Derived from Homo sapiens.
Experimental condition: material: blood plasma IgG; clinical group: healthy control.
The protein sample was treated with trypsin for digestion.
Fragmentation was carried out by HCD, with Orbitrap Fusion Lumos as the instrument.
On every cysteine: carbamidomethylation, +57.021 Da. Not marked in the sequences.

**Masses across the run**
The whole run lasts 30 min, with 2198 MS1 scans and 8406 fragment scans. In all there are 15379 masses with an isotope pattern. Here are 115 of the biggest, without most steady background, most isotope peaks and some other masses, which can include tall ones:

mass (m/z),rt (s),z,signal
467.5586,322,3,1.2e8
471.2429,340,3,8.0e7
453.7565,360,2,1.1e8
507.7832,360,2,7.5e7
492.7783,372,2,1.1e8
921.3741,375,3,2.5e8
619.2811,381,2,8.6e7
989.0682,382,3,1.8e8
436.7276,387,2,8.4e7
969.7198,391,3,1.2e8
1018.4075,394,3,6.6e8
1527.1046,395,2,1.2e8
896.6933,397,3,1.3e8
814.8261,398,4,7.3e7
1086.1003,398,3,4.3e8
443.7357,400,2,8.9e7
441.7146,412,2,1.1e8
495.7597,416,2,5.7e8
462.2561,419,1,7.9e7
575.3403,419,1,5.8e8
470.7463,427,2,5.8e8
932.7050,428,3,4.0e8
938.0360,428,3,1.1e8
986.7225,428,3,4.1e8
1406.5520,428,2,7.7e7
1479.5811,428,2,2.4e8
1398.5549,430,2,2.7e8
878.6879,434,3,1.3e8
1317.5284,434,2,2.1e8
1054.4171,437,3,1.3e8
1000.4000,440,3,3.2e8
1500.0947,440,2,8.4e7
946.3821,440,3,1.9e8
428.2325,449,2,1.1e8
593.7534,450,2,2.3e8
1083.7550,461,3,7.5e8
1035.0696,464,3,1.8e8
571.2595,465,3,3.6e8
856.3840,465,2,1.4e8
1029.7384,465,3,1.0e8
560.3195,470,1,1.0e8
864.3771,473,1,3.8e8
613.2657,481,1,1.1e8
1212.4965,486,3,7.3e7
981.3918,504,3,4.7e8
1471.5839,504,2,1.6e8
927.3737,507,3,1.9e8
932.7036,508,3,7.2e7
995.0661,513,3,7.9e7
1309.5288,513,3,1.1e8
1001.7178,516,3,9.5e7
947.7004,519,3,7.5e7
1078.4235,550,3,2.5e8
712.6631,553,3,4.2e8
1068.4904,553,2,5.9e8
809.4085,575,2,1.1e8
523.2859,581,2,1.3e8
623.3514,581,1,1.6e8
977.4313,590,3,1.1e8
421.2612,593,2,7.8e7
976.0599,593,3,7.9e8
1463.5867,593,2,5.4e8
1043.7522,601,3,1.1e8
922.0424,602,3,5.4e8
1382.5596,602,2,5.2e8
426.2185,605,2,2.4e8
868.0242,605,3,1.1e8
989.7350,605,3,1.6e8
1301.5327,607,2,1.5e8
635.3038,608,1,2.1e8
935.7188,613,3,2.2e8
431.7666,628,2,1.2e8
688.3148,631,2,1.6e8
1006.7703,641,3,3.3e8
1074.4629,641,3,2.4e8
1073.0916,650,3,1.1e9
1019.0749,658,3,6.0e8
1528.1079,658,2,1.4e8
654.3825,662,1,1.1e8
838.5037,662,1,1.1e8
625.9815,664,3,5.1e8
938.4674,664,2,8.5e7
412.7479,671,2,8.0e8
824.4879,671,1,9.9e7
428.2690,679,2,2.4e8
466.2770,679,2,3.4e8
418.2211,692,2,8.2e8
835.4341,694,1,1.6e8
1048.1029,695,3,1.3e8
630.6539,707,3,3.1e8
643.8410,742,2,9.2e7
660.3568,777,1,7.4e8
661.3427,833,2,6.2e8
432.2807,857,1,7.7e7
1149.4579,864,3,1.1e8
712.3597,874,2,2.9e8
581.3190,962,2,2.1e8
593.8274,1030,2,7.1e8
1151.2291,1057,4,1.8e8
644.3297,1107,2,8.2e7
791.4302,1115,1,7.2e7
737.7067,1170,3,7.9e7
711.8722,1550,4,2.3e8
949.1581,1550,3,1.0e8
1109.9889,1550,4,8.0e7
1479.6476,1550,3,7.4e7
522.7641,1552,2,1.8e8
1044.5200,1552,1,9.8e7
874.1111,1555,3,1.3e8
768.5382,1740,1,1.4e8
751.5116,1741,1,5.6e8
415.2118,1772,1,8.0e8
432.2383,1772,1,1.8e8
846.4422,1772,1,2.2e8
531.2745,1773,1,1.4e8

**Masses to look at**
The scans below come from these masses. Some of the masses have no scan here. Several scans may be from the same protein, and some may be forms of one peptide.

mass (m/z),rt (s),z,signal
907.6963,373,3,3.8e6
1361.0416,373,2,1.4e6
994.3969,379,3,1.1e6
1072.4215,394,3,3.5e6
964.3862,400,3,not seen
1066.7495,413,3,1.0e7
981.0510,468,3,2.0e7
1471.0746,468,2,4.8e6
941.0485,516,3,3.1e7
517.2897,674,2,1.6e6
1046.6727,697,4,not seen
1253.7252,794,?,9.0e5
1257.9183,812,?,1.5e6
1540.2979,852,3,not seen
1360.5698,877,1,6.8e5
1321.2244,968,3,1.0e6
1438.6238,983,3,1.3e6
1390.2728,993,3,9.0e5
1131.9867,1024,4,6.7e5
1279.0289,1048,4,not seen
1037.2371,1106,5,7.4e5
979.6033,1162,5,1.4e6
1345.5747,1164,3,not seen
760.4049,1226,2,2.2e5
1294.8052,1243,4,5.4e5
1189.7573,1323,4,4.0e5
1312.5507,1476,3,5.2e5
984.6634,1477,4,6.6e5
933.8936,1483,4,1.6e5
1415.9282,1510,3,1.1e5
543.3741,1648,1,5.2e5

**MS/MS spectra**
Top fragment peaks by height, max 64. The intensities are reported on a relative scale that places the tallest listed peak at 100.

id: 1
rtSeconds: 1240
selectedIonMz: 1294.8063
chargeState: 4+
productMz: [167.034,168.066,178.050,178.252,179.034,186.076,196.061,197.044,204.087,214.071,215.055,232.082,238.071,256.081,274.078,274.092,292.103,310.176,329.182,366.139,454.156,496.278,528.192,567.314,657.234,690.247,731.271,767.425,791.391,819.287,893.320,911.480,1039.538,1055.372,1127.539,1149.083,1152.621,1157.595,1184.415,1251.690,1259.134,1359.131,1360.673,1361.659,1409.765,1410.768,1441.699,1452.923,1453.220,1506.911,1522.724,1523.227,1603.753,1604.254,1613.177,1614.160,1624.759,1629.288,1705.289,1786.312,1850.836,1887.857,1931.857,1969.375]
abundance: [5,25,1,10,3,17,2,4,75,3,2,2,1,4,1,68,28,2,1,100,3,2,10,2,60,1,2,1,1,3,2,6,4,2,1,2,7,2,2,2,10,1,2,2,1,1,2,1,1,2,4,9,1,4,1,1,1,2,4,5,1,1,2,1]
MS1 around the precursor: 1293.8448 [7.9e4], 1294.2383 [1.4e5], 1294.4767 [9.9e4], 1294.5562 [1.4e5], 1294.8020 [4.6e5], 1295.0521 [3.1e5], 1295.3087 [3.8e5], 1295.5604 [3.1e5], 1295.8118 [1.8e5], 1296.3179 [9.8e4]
ID: VTQVYAEN[Glycan:HexNAc5Hex6NeuAc3]GTVLQGSTVASVYK via the M+1 peak
Posterior probability: 0.90
Identified fragments: 310.176 -> y(2); 496.278 -> y(4); 567.314 -> y(5); 767.425 -> y(7); 911.480 -> y(9); 1039.538 -> y(10); 1152.621 -> y(11); 1251.690 -> y(12); 1409.765 -> y(14); 329.182 -> b(3); 791.391 -> b(7); 168.066 -> HexNAc-2H2O; 186.076 -> HexNAc-H2O; 204.087 -> HexNAc; 274.092 -> NeuAc-H2O; 292.103 -> NeuAc; 366.139 -> HexHexNAc; 528.192 -> Hex2HexNAc; 657.234 -> HexHexNAcNeuAc; 1157.595 -> Y0++; 1259.134 -> Y1++; 1360.673 -> Y2++; 1441.699 -> Y3++; 1522.724 -> Y4++; 1603.753 -> Y5++; 1410.768 -> y(14) M+1; 1523.227 -> Y4++ M+1; 1604.254 -> Y5++ M+1

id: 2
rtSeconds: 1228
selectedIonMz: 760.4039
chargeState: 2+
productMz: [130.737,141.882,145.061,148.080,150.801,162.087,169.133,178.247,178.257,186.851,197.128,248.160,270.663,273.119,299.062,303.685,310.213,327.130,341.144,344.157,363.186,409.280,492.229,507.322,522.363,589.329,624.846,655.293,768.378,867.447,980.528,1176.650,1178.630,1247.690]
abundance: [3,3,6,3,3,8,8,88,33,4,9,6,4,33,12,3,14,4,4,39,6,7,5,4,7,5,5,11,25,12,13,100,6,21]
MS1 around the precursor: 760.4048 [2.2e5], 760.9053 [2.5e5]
ID: not identified

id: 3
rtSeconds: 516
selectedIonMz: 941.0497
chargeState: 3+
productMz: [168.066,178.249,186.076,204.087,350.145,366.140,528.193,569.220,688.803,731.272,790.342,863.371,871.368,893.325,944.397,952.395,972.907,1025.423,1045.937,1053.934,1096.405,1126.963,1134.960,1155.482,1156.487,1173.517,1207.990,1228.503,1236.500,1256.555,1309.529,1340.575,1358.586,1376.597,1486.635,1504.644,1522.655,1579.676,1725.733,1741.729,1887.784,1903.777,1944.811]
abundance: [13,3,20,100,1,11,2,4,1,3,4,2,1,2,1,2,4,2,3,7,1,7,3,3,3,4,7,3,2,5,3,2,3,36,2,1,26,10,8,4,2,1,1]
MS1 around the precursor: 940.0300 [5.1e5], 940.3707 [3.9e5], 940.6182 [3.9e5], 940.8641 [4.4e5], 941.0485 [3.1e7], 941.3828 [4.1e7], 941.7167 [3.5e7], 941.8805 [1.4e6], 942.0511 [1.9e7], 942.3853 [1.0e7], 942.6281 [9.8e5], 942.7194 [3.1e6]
ID: unknown

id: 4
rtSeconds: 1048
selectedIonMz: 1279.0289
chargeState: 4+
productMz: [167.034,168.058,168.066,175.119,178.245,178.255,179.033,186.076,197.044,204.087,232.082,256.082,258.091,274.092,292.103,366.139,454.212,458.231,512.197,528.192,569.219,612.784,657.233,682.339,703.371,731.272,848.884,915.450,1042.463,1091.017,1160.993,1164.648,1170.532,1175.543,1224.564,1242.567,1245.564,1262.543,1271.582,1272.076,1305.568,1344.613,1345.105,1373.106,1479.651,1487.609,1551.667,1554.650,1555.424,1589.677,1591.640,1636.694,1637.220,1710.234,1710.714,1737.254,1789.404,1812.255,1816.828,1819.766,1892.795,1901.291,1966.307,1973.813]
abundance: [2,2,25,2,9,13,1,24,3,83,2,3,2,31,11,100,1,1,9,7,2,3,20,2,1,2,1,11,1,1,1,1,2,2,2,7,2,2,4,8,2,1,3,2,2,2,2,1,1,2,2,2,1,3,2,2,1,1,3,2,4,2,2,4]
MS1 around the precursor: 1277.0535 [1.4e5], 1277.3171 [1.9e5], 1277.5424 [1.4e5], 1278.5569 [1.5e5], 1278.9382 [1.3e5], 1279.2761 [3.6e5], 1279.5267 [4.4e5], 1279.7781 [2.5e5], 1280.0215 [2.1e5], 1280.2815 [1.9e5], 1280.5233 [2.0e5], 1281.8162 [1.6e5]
ID: GLTFQQNASSMCVPDQDTAIR carrying about 2774 Da of N-glycan of unsettled composition
Posterior probability: 0.90
Identified fragments: 175.119 -> y(1); 703.371 -> y(6); 915.450 -> y(8); 458.231 -> y(8)++; 1305.568 -> y(11); 1479.651 -> y(13); 1636.694 -> b(15); 168.066 -> HexNAc-2H2O; 186.076 -> HexNAc-H2O; 204.087 -> HexNAc; 274.092 -> NeuAc-H2O; 292.103 -> NeuAc; 366.139 -> HexHexNAc; 512.197 -> HexHexNAcFuc; 528.192 -> Hex2HexNAc; 657.233 -> HexHexNAcNeuAc; 1271.582 -> Y1++; 1344.613 -> Y1+Fuc++; 1373.106 -> Y2++; 1272.076 -> Y1++ M+1; 1345.105 -> Y1+Fuc++ M+1

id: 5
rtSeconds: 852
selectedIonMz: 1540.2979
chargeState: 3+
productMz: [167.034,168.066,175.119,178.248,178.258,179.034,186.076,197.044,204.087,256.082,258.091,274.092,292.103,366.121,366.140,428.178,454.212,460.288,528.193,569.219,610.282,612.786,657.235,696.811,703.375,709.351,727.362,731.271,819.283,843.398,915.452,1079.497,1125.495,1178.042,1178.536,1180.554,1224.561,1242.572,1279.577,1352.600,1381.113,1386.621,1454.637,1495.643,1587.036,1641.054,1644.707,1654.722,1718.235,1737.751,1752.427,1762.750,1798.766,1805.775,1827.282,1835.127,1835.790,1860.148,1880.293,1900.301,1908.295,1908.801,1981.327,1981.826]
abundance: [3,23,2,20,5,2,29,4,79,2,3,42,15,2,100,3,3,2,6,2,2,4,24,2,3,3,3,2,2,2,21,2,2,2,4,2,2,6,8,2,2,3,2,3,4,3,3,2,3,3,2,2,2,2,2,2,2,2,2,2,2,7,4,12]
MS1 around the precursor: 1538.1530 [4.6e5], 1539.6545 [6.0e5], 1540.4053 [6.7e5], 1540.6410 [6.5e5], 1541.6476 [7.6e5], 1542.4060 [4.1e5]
ID: GLTFQQN[Glycan:HexNAc5Hex5Fuc1NeuAc1]ASSM[Oxidation]CVPDQDTAIR via the M+1 peak
Posterior probability: 0.90
Identified fragments: 175.119 -> y(1); 460.288 -> y(4); 703.375 -> y(6); 915.452 -> y(8); 1495.643 -> y(13); 843.398 -> b(8)-NH3; 1762.750 -> b(16)-H2O; 168.066 -> HexNAc-2H2O; 186.076 -> HexNAc-H2O; 204.087 -> HexNAc; 274.092 -> NeuAc-H2O; 292.103 -> NeuAc; 366.140 -> HexHexNAc; 528.193 -> Hex2HexNAc; 657.235 -> HexHexNAcNeuAc; 1178.042 -> Y0++; 1279.577 -> Y1++; 1352.600 -> Y1+Fuc++; 1381.113 -> Y2++; 1178.536 -> Y0++ M+1

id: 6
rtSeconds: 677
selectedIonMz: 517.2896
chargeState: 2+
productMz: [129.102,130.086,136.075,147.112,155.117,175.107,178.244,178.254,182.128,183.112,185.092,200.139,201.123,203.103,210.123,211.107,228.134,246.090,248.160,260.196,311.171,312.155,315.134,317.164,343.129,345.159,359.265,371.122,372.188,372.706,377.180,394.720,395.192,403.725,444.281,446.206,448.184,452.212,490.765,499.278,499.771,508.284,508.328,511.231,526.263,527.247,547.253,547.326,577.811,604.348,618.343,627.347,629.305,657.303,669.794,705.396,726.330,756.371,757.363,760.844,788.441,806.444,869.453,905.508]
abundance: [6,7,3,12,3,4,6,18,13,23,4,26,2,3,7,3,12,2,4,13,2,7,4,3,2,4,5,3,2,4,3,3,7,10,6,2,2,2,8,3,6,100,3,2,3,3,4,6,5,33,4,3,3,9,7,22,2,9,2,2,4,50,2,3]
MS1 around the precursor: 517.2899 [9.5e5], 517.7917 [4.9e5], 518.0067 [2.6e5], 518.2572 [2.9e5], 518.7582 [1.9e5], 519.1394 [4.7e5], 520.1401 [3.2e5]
ID: QVTTGGMVLK
Posterior probability: 0.99
Identified fragments: 147.112 -> y(1); 260.196 -> y(2); 359.265 -> y(3); 547.326 -> y(5); 604.348 -> y(6); 705.396 -> y(7); 806.444 -> y(8); 403.725 -> y(8)++; 905.508 -> y(9); 228.134 -> b(2); 129.102 -> y(1)-H2O; 130.086 -> y(1)-NH3; 394.720 -> y(8)-H2O++; 210.123 -> b(2)-H2O; 211.107 -> b(2)-NH3; 311.171 -> b(3)-H2O; 312.155 -> b(3)-NH3; 526.263 -> b(6)-H2O; 527.247 -> b(6)-NH3; 657.303 -> b(7)-H2O; 756.371 -> b(8)-H2O; 869.453 -> b(9)-H2O; 200.139 -> a(2); 508.284 -> parent-H2O++; 175.107 -> internal TT-CO; 183.112 -> internal VT-H2O; 185.092 -> internal TT-H2O; 201.123 -> internal VT; 203.103 -> internal TT; 246.090 -> internal GGM; 345.159 -> internal GGMV

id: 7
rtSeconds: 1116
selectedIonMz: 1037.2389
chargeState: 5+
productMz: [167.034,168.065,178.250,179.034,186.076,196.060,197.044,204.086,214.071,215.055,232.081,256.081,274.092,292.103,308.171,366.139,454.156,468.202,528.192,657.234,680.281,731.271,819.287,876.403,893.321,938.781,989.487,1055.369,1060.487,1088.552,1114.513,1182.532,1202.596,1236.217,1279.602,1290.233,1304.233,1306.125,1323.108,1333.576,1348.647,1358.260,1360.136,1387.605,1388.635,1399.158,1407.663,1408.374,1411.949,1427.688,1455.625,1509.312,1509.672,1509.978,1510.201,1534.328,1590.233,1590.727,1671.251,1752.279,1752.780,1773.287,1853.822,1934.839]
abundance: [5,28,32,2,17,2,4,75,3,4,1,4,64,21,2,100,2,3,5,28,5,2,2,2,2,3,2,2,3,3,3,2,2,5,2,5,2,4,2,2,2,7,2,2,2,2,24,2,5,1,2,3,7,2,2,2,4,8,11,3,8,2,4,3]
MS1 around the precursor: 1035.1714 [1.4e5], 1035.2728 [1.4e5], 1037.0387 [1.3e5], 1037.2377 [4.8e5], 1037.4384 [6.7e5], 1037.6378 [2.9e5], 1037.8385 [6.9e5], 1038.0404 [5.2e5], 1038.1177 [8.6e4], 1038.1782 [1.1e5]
ID: LGHCPDPVLVNGEFSSSGPVN[Glycan:HexNAc5Hex6NeuAc2]VSDK via the M+1 peak
Posterior probability: 0.90
Identified fragments: 308.171 -> b(3); 468.202 -> b(4); 680.281 -> b(6); 876.403 -> b(8); 989.487 -> b(9); 1088.552 -> b(10); 1202.596 -> b(11); 168.065 -> HexNAc-2H2O; 186.076 -> HexNAc-H2O; 204.086 -> HexNAc; 274.092 -> NeuAc-H2O; 292.103 -> NeuAc; 366.139 -> HexHexNAc; 528.192 -> Hex2HexNAc; 657.234 -> HexHexNAcNeuAc; 938.781 -> Y1+++; 1060.487 -> Y3+++; 1114.513 -> Y4+++; 1306.125 -> Y0++; 1407.663 -> Y1++; 1590.233 -> Y3++; 1671.251 -> Y4++; 1752.279 -> Y5++; 1590.727 -> Y3++ M+1; 1752.780 -> Y5++ M+1

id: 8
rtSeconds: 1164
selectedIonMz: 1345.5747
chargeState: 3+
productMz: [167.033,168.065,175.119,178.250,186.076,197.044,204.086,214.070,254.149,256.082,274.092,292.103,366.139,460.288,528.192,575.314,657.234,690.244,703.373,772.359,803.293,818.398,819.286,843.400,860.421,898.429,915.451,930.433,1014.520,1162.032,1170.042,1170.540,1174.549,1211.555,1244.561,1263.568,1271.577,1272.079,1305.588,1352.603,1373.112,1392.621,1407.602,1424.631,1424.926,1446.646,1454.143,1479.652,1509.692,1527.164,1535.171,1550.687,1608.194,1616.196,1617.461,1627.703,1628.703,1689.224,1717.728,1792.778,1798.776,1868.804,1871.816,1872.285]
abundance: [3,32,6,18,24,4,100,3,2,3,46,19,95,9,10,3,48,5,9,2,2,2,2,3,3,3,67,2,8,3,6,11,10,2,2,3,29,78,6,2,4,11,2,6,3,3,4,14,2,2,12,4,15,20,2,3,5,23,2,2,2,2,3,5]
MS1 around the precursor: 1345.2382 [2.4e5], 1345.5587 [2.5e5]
ID: GLTFQQN[Glycan:HexNAc3Hex4Fuc1NeuAc1]ASSMCVPDQDTAIR via the M+1 peak
Posterior probability: 0.90
Identified fragments: 175.119 -> y(1); 460.288 -> y(4); 575.314 -> y(5); 703.373 -> y(6); 818.398 -> y(7); 915.451 -> y(8); 1014.520 -> y(9); 1174.549 -> y(10); 1305.588 -> y(11); 1392.621 -> y(12); 1479.652 -> y(13); 1550.687 -> y(14); 1792.778 -> y(16); 860.421 -> b(8); 1424.631 -> b(13); 898.429 -> y(8)-NH3; 254.149 -> b(3)-H2O; 772.359 -> b(7)-NH3; 843.400 -> b(8)-NH3; 930.433 -> b(9)-NH3; 1407.602 -> b(13)-NH3; 168.065 -> HexNAc-2H2O; 186.076 -> HexNAc-H2O; 204.086 -> HexNAc; 274.092 -> NeuAc-H2O; 292.103 -> NeuAc; 366.139 -> HexHexNAc; 528.192 -> Hex2HexNAc; 657.234 -> HexHexNAcNeuAc; 1170.042 -> Y0++; 1271.577 -> Y1++; 1373.112 -> Y2++; 1454.143 -> Y3++; 1535.171 -> Y4++; 1616.196 -> Y5++; 1170.540 -> Y0++ M+1; 1272.079 -> Y1++ M+1

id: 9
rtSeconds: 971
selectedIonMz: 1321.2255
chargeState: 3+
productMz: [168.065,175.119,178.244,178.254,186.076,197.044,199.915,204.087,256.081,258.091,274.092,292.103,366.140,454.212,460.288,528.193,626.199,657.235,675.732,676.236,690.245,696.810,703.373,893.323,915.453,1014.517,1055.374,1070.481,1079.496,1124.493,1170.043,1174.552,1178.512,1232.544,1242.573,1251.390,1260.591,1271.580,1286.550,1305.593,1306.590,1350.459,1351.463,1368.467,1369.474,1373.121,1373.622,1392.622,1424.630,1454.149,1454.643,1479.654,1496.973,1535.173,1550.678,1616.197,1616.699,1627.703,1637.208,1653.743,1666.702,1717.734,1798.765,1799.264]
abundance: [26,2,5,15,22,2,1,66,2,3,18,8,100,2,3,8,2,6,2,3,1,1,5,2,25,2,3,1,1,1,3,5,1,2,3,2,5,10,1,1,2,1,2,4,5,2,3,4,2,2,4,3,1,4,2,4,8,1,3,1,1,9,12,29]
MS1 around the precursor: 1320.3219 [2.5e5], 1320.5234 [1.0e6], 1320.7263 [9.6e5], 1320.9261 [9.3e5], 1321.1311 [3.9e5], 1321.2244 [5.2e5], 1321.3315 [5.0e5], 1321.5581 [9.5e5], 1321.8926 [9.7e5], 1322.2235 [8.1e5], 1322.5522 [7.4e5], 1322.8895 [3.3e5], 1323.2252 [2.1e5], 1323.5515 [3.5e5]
ID: GLTFQQNASSMCVPDQDTAIR with an N-glycan of about 1623 Da, composition not settled
Posterior probability: 0.90
Identified fragments: 175.119 -> y(1); 460.288 -> y(4); 703.373 -> y(6); 915.453 -> y(8); 1014.517 -> y(9); 1174.552 -> y(10); 1305.593 -> y(11); 1392.622 -> y(12); 696.810 -> y(12)++; 1479.654 -> y(13); 1424.630 -> b(13); 168.065 -> HexNAc-2H2O; 186.076 -> HexNAc-H2O; 204.087 -> HexNAc; 366.140 -> HexHexNAc; 528.193 -> Hex2HexNAc; 1170.043 -> Y0++; 1271.580 -> Y1++; 1373.121 -> Y2++; 1454.149 -> Y3++; 1535.173 -> Y4++; 1616.197 -> Y5++; 1306.590 -> y(11) M+1; 1373.622 -> Y2++ M+1; 1454.643 -> Y3++ M+1; 1616.699 -> Y5++ M+1

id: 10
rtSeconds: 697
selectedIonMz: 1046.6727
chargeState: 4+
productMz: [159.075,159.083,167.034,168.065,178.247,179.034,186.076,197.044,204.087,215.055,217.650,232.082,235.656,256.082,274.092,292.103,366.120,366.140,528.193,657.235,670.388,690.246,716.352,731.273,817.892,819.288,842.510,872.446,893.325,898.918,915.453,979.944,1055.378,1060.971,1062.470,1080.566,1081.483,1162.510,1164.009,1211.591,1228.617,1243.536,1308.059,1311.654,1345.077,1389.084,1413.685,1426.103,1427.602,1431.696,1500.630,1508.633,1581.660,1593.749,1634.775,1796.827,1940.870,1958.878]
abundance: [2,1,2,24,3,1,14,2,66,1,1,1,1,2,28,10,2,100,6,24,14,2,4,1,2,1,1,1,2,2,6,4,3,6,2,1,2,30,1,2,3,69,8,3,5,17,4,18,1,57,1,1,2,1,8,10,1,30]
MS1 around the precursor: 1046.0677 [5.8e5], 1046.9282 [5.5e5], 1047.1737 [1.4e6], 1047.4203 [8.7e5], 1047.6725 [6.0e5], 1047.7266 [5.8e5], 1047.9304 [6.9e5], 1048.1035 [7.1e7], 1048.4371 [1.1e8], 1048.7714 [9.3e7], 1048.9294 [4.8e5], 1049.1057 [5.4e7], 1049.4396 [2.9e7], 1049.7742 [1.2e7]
ID: ENISDPTSPLR carrying about 2953 Da of N-glycan of unsettled composition, taking the precursor as the M+2 isotope peak
Posterior probability: 0.90
Identified fragments: 670.388 -> y(6); 872.446 -> y(8); 168.065 -> HexNAc-2H2O; 186.076 -> HexNAc-H2O; 204.087 -> HexNAc; 366.140 -> HexHexNAc; 528.193 -> Hex2HexNAc; 716.352 -> Y1++; 817.892 -> Y2++; 898.918 -> Y3++; 979.944 -> Y4++; 1060.971 -> Y5++; 1228.617 -> Y0; 1431.696 -> Y1; 1634.775 -> Y2; 1796.827 -> Y3; 1958.878 -> Y4

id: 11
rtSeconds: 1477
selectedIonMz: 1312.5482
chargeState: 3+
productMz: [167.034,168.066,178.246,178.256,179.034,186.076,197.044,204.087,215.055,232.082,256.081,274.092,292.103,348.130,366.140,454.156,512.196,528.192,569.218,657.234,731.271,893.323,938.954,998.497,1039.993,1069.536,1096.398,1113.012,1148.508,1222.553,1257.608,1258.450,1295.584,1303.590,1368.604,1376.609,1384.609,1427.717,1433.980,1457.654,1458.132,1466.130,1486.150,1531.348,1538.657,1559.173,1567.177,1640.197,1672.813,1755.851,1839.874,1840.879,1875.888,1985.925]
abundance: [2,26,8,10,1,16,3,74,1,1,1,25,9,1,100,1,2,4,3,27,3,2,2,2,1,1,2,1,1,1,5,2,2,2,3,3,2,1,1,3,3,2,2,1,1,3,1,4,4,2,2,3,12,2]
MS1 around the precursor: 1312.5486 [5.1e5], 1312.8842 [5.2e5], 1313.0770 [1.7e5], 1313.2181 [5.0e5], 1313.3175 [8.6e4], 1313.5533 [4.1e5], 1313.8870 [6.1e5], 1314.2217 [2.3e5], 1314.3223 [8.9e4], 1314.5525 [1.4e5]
ID: N[Glycan:HexNAc5Hex5Fuc1NeuAc1]TSISTAYMELSSLR
Posterior probability: 0.90
Identified fragments: 998.497 -> y(8); 1069.536 -> y(9); 1257.608 -> y(11); 1368.604 -> b(13)-NH3; 168.066 -> HexNAc-2H2O; 186.076 -> HexNAc-H2O; 204.087 -> HexNAc; 274.092 -> NeuAc-H2O; 292.103 -> NeuAc; 366.140 -> HexHexNAc; 512.196 -> HexHexNAcFuc; 528.192 -> Hex2HexNAc; 657.234 -> HexHexNAcNeuAc; 1039.993 -> Y2++; 1113.012 -> Y2+Fuc++; 1672.813 -> Y0; 1875.888 -> Y1

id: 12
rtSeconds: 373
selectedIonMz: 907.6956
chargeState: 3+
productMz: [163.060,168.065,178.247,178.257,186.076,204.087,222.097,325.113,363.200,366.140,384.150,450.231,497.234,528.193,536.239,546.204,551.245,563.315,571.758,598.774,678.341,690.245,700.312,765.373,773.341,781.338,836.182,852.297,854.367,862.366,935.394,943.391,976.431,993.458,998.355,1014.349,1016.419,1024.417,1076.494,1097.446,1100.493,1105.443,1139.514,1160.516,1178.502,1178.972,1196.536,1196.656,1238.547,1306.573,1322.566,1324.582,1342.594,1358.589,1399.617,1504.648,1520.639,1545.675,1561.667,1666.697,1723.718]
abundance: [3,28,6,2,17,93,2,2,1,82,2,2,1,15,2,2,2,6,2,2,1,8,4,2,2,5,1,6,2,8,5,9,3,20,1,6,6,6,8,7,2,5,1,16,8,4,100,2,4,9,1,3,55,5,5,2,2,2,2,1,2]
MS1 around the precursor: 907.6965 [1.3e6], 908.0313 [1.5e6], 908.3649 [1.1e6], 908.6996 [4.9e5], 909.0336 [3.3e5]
ID: N[Glycan:HexNAc3Hex6Fuc1]NSDISSTR
Posterior probability: 0.90
Identified fragments: 363.200 -> y(3); 450.231 -> y(4); 563.315 -> y(5); 678.341 -> y(6); 765.373 -> y(7); 168.065 -> HexNAc-2H2O; 186.076 -> HexNAc-H2O; 204.087 -> HexNAc; 366.140 -> HexHexNAc; 497.234 -> Y0++; 528.193 -> Hex2HexNAc; 598.774 -> Y1++; 700.312 -> Y2++; 773.341 -> Y2+Fuc++; 781.338 -> Y3++; 862.366 -> Y4++; 943.391 -> Y5++; 993.458 -> Y0; 1196.536 -> Y1; 1342.594 -> Y1+Fuc; 1399.617 -> Y2; 1545.675 -> Y2+Fuc; 1561.667 -> Y3; 1723.718 -> Y4

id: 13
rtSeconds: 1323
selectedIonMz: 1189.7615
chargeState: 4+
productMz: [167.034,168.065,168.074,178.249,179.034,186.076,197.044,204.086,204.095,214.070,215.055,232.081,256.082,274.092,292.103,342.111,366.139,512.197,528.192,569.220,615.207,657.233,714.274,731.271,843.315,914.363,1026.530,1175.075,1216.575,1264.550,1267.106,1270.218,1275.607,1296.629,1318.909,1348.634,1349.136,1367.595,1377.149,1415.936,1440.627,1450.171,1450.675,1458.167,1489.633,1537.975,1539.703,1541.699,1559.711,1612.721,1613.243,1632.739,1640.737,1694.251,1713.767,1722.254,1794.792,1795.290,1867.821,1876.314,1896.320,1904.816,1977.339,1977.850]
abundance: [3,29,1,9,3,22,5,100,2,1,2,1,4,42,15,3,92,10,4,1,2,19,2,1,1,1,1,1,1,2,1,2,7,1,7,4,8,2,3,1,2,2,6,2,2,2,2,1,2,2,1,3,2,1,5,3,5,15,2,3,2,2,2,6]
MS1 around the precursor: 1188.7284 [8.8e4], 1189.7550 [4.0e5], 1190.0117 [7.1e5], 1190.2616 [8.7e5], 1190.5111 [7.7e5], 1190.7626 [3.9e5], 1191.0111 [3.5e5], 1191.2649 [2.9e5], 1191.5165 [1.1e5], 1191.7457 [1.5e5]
ID: LAGKPTHVNVSVVMAEVDGTCY carrying about 2409 Da of N-glycan of unsettled composition
Posterior probability: 0.90
Identified fragments: 342.111 -> y(2); 615.207 -> y(5); 714.274 -> y(6); 843.315 -> y(7); 914.363 -> y(8); 168.065 -> HexNAc-2H2O; 186.076 -> HexNAc-H2O; 204.086 -> HexNAc; 274.092 -> NeuAc-H2O; 292.103 -> NeuAc; 366.139 -> HexHexNAc; 512.197 -> HexHexNAcFuc; 528.192 -> Hex2HexNAc; 657.233 -> HexHexNAcNeuAc; 1275.607 -> Y1++; 1348.634 -> Y1+Fuc++; 1377.149 -> Y2++; 1450.171 -> Y2+Fuc++; 1458.167 -> Y3++; 1349.136 -> Y1+Fuc++ M+1; 1450.675 -> Y2+Fuc++ M+1

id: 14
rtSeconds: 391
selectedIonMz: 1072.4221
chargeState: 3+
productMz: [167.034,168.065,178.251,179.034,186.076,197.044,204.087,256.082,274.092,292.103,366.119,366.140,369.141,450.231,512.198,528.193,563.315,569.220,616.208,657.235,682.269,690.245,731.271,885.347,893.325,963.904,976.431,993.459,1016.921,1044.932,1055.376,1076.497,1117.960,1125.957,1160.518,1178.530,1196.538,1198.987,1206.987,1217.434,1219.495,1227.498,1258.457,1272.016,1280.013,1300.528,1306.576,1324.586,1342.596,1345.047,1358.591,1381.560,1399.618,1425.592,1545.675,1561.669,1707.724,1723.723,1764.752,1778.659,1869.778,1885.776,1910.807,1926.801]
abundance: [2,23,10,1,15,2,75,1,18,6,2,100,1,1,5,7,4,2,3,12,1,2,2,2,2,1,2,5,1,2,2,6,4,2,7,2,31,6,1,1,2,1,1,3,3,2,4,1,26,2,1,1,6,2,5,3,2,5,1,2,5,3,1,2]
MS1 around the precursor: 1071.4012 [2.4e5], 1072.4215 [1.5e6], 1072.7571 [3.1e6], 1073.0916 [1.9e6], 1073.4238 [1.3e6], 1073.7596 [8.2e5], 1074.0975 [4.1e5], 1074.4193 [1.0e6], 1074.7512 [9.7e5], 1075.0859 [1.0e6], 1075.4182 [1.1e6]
ID: N[Glycan:HexNAc4Hex6Fuc1NeuAc1]NSDISSTR
Posterior probability: 0.90
Identified fragments: 450.231 -> y(4); 563.315 -> y(5); 168.065 -> HexNAc-2H2O; 186.076 -> HexNAc-H2O; 204.087 -> HexNAc; 274.092 -> NeuAc-H2O; 292.103 -> NeuAc; 366.140 -> HexHexNAc; 512.198 -> HexHexNAcFuc; 528.193 -> Hex2HexNAc; 657.235 -> HexHexNAcNeuAc; 993.459 -> Y0; 1196.538 -> Y1; 1342.596 -> Y1+Fuc; 1399.618 -> Y2; 1545.675 -> Y2+Fuc; 1561.669 -> Y3; 1723.723 -> Y4; 1885.776 -> Y5

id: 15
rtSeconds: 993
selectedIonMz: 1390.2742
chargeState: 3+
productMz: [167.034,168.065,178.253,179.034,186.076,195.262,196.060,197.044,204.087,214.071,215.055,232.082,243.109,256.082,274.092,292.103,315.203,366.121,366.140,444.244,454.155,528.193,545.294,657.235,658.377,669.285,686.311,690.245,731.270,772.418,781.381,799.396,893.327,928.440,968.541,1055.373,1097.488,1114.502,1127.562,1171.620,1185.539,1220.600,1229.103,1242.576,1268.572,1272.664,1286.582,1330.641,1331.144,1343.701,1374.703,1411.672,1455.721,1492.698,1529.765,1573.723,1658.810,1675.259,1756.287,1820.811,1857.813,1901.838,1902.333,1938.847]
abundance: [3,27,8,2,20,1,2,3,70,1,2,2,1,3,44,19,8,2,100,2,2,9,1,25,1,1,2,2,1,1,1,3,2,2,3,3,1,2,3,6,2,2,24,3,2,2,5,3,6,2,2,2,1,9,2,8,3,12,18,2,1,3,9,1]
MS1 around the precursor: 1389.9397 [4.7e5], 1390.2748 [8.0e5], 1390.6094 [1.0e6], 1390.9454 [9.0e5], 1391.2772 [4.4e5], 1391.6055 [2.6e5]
ID: ADGTVNQIEGEATPVN[Glycan:HexNAc4Hex5NeuAc1]LTEPAK via the M+1 peak
Posterior probability: 0.90
Identified fragments: 315.203 -> y(3); 444.244 -> y(4); 545.294 -> y(5); 658.377 -> y(6); 772.418 -> y(7); 968.541 -> y(9); 1455.721 -> y(14); 686.311 -> b(7); 799.396 -> b(8); 928.440 -> b(9); 1114.502 -> b(11); 1185.539 -> b(12); 1286.582 -> b(13); 669.285 -> b(7)-NH3; 781.381 -> b(8)-H2O; 1268.572 -> b(13)-H2O; 168.065 -> HexNAc-2H2O; 186.076 -> HexNAc-H2O; 204.087 -> HexNAc; 274.092 -> NeuAc-H2O; 292.103 -> NeuAc; 366.140 -> HexHexNAc; 528.193 -> Hex2HexNAc; 657.235 -> HexHexNAcNeuAc; 1127.562 -> Y0++; 1229.103 -> Y1++; 1330.641 -> Y2++; 1411.672 -> Y3++; 1492.698 -> Y4++; 1573.723 -> Y5++; 243.109 -> internal NQ; 1331.144 -> Y2++ M+1

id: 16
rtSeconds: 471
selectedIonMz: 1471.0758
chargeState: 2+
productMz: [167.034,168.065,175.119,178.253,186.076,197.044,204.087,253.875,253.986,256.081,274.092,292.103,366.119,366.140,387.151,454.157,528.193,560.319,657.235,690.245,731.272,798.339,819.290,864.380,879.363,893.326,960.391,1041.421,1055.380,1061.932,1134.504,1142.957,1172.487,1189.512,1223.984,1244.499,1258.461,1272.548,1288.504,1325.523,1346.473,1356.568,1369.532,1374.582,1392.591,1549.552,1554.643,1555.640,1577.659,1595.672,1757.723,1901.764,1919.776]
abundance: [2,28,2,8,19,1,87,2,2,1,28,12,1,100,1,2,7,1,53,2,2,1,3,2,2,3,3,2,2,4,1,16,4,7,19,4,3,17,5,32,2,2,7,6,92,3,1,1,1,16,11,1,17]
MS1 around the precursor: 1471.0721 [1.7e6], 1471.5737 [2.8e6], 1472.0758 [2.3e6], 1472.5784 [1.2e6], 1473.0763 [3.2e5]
ID: EEQYN[Glycan:HexNAc4Hex4NeuAc1]STYR
Posterior probability: 0.90
Identified fragments: 175.119 -> y(1); 387.151 -> b(3); 168.065 -> HexNAc-2H2O; 186.076 -> HexNAc-H2O; 204.087 -> HexNAc; 274.092 -> NeuAc-H2O; 292.103 -> NeuAc; 366.140 -> HexHexNAc; 528.193 -> Hex2HexNAc; 657.235 -> HexHexNAcNeuAc; 798.339 -> Y2++; 879.363 -> Y3++; 960.391 -> Y4++; 1041.421 -> Y5++; 1189.512 -> Y0; 1392.591 -> Y1; 1595.672 -> Y2; 1757.723 -> Y3; 1919.776 -> Y4

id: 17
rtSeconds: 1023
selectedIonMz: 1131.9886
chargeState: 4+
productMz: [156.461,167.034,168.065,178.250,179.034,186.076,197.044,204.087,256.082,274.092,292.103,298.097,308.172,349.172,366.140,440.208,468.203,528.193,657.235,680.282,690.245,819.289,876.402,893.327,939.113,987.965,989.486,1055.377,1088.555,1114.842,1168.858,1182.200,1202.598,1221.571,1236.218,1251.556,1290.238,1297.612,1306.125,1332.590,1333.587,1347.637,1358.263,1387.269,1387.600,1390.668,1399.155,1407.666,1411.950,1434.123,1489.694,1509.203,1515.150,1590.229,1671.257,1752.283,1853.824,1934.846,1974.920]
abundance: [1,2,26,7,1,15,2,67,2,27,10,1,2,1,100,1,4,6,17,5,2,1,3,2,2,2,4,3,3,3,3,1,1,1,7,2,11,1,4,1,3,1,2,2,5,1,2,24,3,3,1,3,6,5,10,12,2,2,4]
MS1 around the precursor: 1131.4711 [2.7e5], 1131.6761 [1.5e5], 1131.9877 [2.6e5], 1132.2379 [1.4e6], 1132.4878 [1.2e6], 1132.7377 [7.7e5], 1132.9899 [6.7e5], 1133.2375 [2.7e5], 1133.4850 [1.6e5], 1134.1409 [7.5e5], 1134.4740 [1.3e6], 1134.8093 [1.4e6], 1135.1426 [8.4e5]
ID: LGHCPDPVLVNGEFSSSGPVN[Glycan:HexNAc4Hex5NeuAc1]VSDK
Posterior probability: 0.90
Identified fragments: 349.172 -> y(3); 308.172 -> b(3); 468.203 -> b(4); 680.282 -> b(6); 876.402 -> b(8); 989.486 -> b(9); 1088.555 -> b(10); 1202.598 -> b(11); 440.208 -> a(4); 168.065 -> HexNAc-2H2O; 186.076 -> HexNAc-H2O; 204.087 -> HexNAc; 274.092 -> NeuAc-H2O; 292.103 -> NeuAc; 366.140 -> HexHexNAc; 528.193 -> Hex2HexNAc; 657.235 -> HexHexNAcNeuAc; 1306.125 -> Y0++; 1407.666 -> Y1++; 1509.203 -> Y2++; 1590.229 -> Y3++; 1671.257 -> Y4++; 1752.283 -> Y5++; 298.097 -> internal HC

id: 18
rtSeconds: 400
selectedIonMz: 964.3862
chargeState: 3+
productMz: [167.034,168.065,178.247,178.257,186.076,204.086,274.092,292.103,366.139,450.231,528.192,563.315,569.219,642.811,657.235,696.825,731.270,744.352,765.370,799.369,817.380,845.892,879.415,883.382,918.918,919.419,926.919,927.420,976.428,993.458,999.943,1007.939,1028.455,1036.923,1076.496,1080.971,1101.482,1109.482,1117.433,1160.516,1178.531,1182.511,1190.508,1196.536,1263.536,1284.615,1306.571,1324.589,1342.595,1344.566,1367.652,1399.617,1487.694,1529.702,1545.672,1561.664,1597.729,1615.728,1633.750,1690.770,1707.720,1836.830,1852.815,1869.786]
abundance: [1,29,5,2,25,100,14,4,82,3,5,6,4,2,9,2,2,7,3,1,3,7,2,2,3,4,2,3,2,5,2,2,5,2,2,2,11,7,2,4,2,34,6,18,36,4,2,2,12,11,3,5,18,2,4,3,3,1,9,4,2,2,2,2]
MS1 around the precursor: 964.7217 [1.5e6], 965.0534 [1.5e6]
ID: N[Glycan:HexNAc4Hex4Fuc1NeuAc1]NSDISSTR
Posterior probability: 0.90
Identified fragments: 450.231 -> y(4); 563.315 -> y(5); 765.370 -> y(7); 879.415 -> y(8); 168.065 -> HexNAc-2H2O; 186.076 -> HexNAc-H2O; 204.086 -> HexNAc; 274.092 -> NeuAc-H2O; 292.103 -> NeuAc; 366.139 -> HexHexNAc; 528.192 -> Hex2HexNAc; 657.235 -> HexHexNAcNeuAc; 993.458 -> Y0; 1196.536 -> Y1; 1342.595 -> Y1+Fuc; 1399.617 -> Y2; 1545.672 -> Y2+Fuc; 1561.664 -> Y3

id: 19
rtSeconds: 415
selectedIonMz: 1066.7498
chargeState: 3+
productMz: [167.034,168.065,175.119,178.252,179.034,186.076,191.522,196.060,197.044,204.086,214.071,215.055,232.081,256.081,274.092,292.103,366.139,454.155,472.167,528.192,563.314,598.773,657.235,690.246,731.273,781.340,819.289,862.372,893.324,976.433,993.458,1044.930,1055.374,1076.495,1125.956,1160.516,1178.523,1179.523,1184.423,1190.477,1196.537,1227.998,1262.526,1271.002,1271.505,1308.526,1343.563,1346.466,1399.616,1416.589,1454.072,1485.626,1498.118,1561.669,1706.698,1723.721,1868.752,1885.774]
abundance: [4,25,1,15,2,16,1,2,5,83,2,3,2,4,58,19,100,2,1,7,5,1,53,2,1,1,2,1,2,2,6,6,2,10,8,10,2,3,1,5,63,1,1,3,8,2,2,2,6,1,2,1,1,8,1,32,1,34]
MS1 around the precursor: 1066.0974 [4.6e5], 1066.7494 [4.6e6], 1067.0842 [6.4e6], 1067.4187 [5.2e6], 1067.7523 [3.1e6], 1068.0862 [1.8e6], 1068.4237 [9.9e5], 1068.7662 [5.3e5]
ID: N[Glycan:HexNAc4Hex5NeuAc2]NSDISSTR
Posterior probability: 0.90
Identified fragments: 175.119 -> y(1); 563.314 -> y(5); 168.065 -> HexNAc-2H2O; 186.076 -> HexNAc-H2O; 204.086 -> HexNAc; 274.092 -> NeuAc-H2O; 292.103 -> NeuAc; 366.139 -> HexHexNAc; 528.192 -> Hex2HexNAc; 598.773 -> Y1++; 657.235 -> HexHexNAcNeuAc; 781.340 -> Y3++; 862.372 -> Y4++; 993.458 -> Y0; 1196.537 -> Y1; 1399.616 -> Y2; 1561.669 -> Y3; 1723.721 -> Y4; 1885.774 -> Y5

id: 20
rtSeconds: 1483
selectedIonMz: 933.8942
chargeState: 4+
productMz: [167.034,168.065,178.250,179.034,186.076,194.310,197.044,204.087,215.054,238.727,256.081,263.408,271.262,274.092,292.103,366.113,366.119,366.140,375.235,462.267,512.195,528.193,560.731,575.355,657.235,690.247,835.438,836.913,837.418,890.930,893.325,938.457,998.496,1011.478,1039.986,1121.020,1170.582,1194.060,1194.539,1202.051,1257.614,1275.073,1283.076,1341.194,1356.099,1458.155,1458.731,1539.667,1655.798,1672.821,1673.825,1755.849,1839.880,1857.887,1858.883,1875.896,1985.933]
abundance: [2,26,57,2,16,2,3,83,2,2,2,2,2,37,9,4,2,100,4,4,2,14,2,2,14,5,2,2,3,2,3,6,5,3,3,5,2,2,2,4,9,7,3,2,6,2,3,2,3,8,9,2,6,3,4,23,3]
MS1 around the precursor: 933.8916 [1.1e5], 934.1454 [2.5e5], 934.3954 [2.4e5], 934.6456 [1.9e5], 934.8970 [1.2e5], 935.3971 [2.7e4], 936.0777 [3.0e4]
ID: N[Glycan:HexNAc4Hex5Fuc1NeuAc1]TSISTAYMELSSLR
Posterior probability: 0.90
Identified fragments: 375.235 -> y(3); 462.267 -> y(4); 575.355 -> y(5); 835.438 -> y(7); 998.496 -> y(8); 1170.582 -> y(10); 1257.614 -> y(11); 1194.539 -> b(11)-NH3; 168.065 -> HexNAc-2H2O; 186.076 -> HexNAc-H2O; 204.087 -> HexNAc; 274.092 -> NeuAc-H2O; 292.103 -> NeuAc; 366.140 -> HexHexNAc; 512.195 -> HexHexNAcFuc; 528.193 -> Hex2HexNAc; 657.235 -> HexHexNAcNeuAc; 836.913 -> Y0++; 938.457 -> Y1++; 1011.478 -> Y1+Fuc++; 1039.986 -> Y2++; 1121.020 -> Y3++; 1202.051 -> Y4++; 1283.076 -> Y5++; 1672.821 -> Y0; 1875.896 -> Y1; 837.418 -> Y0++ M+1; 1673.825 -> Y0 M+1

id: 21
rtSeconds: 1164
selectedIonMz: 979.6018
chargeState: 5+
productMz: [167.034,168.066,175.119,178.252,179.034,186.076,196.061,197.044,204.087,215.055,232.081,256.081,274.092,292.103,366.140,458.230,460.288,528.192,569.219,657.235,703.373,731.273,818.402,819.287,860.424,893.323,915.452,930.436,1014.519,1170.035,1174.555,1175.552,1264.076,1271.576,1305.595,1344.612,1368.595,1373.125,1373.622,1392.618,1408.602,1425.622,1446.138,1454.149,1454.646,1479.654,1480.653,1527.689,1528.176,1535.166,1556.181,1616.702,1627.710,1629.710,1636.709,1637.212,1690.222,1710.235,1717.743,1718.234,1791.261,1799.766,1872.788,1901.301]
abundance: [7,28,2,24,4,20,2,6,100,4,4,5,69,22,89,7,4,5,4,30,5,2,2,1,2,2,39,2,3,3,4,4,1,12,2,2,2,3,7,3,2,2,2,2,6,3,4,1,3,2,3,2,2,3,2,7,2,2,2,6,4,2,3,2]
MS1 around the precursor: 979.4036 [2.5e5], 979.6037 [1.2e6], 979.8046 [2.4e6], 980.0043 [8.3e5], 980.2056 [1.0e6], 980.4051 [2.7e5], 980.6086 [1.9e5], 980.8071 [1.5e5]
ID: GLTFQQN[Glycan:HexNAc5Hex5Fuc1NeuAc2]ASSMCVPDQDTAIR via the M+1 peak
Posterior probability: 0.90
Identified fragments: 175.119 -> y(1); 460.288 -> y(4); 703.373 -> y(6); 818.402 -> y(7); 915.452 -> y(8); 458.230 -> y(8)++; 1014.519 -> y(9); 1174.555 -> y(10); 1305.595 -> y(11); 1392.618 -> y(12); 1479.654 -> y(13); 860.424 -> b(8); 1636.709 -> b(15); 930.436 -> b(9)-NH3; 168.066 -> HexNAc-2H2O; 186.076 -> HexNAc-H2O; 204.087 -> HexNAc; 274.092 -> NeuAc-H2O; 292.103 -> NeuAc; 366.140 -> HexHexNAc; 528.192 -> Hex2HexNAc; 657.235 -> HexHexNAcNeuAc; 1170.035 -> Y0++; 1271.576 -> Y1++; 1344.612 -> Y1+Fuc++; 1373.125 -> Y2++; 1446.138 -> Y2+Fuc++; 1454.149 -> Y3++; 1535.166 -> Y4++; 1175.552 -> y(10) M+1; 1373.622 -> Y2++ M+1; 1454.646 -> Y3++ M+1; 1480.653 -> y(13) M+1

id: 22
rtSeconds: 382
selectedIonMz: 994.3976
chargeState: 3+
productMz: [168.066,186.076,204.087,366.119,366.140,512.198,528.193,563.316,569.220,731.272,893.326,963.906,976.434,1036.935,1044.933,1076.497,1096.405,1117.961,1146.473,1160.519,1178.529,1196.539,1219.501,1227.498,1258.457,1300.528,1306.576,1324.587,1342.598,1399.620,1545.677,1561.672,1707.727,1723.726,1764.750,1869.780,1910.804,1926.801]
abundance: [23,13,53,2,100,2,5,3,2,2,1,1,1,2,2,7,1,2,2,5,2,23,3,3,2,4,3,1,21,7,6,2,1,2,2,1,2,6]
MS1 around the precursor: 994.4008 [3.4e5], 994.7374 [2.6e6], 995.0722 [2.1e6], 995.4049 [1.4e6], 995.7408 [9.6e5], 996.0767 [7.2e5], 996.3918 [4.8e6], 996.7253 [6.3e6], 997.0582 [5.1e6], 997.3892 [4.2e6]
ID: no confident match

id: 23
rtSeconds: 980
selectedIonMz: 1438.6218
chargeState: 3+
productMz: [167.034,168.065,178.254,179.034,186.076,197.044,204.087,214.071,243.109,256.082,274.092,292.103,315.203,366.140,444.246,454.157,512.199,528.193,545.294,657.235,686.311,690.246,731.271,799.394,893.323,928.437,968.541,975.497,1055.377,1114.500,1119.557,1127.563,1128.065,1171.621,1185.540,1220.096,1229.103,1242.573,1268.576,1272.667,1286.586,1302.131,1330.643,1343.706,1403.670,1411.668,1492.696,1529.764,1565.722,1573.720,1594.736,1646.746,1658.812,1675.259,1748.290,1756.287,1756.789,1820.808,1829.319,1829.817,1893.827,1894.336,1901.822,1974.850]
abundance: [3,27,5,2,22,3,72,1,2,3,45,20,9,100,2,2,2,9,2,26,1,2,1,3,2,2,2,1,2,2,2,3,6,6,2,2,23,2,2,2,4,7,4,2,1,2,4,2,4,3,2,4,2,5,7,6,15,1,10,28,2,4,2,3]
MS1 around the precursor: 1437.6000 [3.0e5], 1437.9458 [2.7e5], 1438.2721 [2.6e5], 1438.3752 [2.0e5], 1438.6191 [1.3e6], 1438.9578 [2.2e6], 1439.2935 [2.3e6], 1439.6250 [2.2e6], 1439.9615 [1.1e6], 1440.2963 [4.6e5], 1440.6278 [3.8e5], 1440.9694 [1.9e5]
ID: ADGTVNQIEGEATPVN[Glycan:HexNAc4Hex5Fuc1NeuAc1]LTEPAK
Posterior probability: 0.90
Identified fragments: 315.203 -> y(3); 444.246 -> y(4); 545.294 -> y(5); 968.541 -> y(9); 686.311 -> b(7); 799.394 -> b(8); 928.437 -> b(9); 1114.500 -> b(11); 1185.540 -> b(12); 1286.586 -> b(13); 1268.576 -> b(13)-H2O; 168.065 -> HexNAc-2H2O; 186.076 -> HexNAc-H2O; 204.087 -> HexNAc; 274.092 -> NeuAc-H2O; 292.103 -> NeuAc; 366.140 -> HexHexNAc; 512.199 -> HexHexNAcFuc; 528.193 -> Hex2HexNAc; 657.235 -> HexHexNAcNeuAc; 1127.563 -> Y0++; 1229.103 -> Y1++; 1302.131 -> Y1+Fuc++; 1330.643 -> Y2++; 1403.670 -> Y2+Fuc++; 1411.668 -> Y3++; 1492.696 -> Y4++; 1573.720 -> Y5++; 243.109 -> internal NQ; 1128.065 -> Y0++ M+1

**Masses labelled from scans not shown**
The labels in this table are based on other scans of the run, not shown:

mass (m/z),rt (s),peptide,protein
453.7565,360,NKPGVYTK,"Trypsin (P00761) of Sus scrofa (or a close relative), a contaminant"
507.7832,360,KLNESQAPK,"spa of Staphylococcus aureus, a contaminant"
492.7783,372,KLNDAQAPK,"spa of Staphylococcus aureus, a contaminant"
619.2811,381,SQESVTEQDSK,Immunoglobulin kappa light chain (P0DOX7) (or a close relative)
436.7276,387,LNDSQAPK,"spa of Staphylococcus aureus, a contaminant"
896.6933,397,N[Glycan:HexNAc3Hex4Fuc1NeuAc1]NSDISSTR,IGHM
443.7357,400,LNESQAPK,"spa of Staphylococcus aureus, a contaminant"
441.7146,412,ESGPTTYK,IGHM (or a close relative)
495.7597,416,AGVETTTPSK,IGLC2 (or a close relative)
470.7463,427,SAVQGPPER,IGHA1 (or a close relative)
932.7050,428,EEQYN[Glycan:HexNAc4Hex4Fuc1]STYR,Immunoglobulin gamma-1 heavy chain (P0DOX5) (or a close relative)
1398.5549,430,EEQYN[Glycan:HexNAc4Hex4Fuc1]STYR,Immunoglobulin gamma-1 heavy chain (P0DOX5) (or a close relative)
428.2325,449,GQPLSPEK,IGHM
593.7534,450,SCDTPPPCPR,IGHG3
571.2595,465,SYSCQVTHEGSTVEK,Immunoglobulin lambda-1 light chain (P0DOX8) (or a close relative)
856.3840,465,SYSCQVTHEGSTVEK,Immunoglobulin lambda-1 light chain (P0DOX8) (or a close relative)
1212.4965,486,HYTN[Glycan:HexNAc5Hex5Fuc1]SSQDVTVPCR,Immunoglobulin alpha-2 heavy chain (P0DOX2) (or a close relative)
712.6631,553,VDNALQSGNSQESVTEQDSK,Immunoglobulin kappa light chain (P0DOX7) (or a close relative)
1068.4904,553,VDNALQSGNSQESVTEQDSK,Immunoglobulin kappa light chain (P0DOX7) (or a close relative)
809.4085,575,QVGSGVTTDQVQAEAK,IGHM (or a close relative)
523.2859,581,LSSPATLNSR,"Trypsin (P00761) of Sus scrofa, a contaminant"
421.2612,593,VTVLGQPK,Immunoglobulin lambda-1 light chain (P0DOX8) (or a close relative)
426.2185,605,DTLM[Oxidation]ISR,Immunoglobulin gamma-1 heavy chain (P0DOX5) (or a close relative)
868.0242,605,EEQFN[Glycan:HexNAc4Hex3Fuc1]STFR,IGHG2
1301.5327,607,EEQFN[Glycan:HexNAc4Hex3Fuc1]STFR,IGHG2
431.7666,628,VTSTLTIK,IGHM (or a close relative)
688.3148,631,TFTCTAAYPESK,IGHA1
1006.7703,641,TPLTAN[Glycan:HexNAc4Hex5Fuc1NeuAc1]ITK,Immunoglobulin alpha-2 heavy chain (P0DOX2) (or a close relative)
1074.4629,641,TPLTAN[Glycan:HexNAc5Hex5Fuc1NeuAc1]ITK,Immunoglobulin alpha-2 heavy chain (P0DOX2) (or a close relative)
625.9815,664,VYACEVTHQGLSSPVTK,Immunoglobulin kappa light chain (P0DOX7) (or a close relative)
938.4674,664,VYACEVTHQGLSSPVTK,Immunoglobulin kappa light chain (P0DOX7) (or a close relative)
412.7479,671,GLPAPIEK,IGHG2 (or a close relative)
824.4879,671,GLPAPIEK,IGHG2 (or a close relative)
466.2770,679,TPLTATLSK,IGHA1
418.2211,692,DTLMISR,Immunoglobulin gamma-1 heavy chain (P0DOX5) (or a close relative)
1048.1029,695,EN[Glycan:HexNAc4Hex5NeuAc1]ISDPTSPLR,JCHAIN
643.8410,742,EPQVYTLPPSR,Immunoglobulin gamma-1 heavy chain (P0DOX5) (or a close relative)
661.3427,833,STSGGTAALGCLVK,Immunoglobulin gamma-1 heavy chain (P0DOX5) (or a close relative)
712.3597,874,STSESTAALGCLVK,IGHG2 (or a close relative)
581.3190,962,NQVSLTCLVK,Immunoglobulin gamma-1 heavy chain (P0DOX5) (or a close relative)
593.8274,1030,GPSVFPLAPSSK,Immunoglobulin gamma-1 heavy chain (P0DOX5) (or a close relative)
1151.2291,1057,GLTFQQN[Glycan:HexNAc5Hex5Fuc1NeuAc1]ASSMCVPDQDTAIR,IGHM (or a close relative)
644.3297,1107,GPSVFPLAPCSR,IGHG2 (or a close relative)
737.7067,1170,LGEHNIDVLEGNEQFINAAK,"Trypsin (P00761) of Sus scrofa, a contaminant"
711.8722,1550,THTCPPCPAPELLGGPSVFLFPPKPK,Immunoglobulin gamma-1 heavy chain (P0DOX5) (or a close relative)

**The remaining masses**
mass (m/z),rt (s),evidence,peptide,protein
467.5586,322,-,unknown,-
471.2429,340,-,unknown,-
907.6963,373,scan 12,N[Glycan:HexNAc3Hex6Fuc1]NSDISSTR,IGHM
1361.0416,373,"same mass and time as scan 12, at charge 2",N[Glycan:HexNAc3Hex6Fuc1]NSDISSTR,IGHM
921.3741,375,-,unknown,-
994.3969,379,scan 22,unknown,-
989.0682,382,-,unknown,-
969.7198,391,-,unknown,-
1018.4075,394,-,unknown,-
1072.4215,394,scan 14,N[Glycan:HexNAc4Hex6Fuc1NeuAc1]NSDISSTR,IGHM
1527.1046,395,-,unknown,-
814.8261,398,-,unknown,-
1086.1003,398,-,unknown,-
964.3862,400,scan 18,N[Glycan:HexNAc4Hex4Fuc1NeuAc1]NSDISSTR,IGHM
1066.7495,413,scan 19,N[Glycan:HexNAc4Hex5NeuAc2]NSDISSTR,IGHM
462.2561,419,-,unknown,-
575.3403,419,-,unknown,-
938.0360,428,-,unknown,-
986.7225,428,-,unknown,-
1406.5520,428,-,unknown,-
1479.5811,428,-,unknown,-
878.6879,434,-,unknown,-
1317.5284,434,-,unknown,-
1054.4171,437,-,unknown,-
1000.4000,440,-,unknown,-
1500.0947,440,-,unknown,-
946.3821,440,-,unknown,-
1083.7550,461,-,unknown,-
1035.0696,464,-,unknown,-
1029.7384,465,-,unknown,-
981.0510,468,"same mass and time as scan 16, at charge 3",EEQYN[Glycan:HexNAc4Hex4NeuAc1]STYR,Immunoglobulin gamma-1 heavy chain (P0DOX5) (or a close relative)
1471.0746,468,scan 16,EEQYN[Glycan:HexNAc4Hex4NeuAc1]STYR,Immunoglobulin gamma-1 heavy chain (P0DOX5) (or a close relative)
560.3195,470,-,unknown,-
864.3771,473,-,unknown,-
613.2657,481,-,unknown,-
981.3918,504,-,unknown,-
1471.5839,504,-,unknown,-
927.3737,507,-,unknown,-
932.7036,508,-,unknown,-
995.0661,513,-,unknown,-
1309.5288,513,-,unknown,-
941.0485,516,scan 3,unknown,-
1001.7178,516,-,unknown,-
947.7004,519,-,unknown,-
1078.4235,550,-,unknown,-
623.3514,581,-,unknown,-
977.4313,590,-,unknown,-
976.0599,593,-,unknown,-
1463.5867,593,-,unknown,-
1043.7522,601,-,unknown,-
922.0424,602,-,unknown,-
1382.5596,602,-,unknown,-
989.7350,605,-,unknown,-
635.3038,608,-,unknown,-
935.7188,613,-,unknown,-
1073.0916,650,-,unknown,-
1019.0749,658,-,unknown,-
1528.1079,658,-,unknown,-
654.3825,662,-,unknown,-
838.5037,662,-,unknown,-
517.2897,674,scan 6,QVTTGGMVLK,C1QB
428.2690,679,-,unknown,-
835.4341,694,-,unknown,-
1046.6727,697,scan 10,"ENISDPTSPLR with an N-glycan of about 2953 Da, composition not settled, taking the precursor as the M+2 isotope peak",JCHAIN
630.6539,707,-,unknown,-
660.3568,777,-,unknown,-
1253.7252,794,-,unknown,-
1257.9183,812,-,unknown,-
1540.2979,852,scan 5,GLTFQQN[Glycan:HexNAc5Hex5Fuc1NeuAc1]ASSM[Oxidation]CVPDQDTAIR via the M+1 peak,IGHM (or a close relative)
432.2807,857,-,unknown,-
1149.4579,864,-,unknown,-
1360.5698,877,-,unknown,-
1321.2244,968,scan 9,"GLTFQQNASSMCVPDQDTAIR with an N-glycan of about 1623 Da, composition not settled",IGHM (or a close relative)
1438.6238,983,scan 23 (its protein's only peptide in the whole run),ADGTVNQIEGEATPVN[Glycan:HexNAc4Hex5Fuc1NeuAc1]LTEPAK,APOD (rests on one peptide)
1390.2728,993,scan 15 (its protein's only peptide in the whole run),ADGTVNQIEGEATPVN[Glycan:HexNAc4Hex5NeuAc1]LTEPAK via the M+1 peak,APOD (rests on one peptide)
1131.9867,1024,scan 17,LGHCPDPVLVNGEFSSSGPVN[Glycan:HexNAc4Hex5NeuAc1]VSDK,C4BPB
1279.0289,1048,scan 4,"GLTFQQNASSMCVPDQDTAIR with an N-glycan of about 2774 Da, composition not settled",IGHM (or a close relative)
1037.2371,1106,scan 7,LGHCPDPVLVNGEFSSSGPVN[Glycan:HexNAc5Hex6NeuAc2]VSDK via the M+1 peak,C4BPB
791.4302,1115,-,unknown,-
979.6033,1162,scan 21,GLTFQQN[Glycan:HexNAc5Hex5Fuc1NeuAc2]ASSMCVPDQDTAIR via the M+1 peak,IGHM (or a close relative)
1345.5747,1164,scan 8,GLTFQQN[Glycan:HexNAc3Hex4Fuc1NeuAc1]ASSMCVPDQDTAIR via the M+1 peak,IGHM (or a close relative)
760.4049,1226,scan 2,unknown,-
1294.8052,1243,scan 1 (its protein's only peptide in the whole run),VTQVYAEN[Glycan:HexNAc5Hex6NeuAc3]GTVLQGSTVASVYK via the M+1 peak,PON1 (rests on one peptide)
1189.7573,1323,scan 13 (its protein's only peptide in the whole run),LAGKPTHVNVSVVMAEVDGTCY plus an N-glycan near 2409 Da; its composition is open,IGHA1 (rests on one peptide)
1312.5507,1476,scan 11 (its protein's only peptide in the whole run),N[Glycan:HexNAc5Hex5Fuc1NeuAc1]TSISTAYMELSSLR,IGHV1-8 (rests on one peptide)
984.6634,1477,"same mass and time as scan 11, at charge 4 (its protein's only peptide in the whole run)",N[Glycan:HexNAc5Hex5Fuc1NeuAc1]TSISTAYMELSSLR,IGHV1-8 (rests on one peptide)
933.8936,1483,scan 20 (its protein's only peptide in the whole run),N[Glycan:HexNAc4Hex5Fuc1NeuAc1]TSISTAYMELSSLR,IGHV1-8 (rests on one peptide)
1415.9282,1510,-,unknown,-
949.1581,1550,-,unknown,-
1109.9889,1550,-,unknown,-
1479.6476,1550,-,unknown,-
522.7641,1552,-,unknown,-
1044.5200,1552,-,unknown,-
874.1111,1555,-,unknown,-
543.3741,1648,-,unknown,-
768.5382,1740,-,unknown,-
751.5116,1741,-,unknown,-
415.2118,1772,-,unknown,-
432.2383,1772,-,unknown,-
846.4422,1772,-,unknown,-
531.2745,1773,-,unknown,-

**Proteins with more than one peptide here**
- Scans 4, 5, 8, 9, 12, 14, 18, 19 and 21: 2 peptides of Immunoglobulin heavy constant mu (IGHM, P01871). These scans cover residues 46-54 and 203-223 of its 474 residues. 1 of the peptides could also come from a close relative.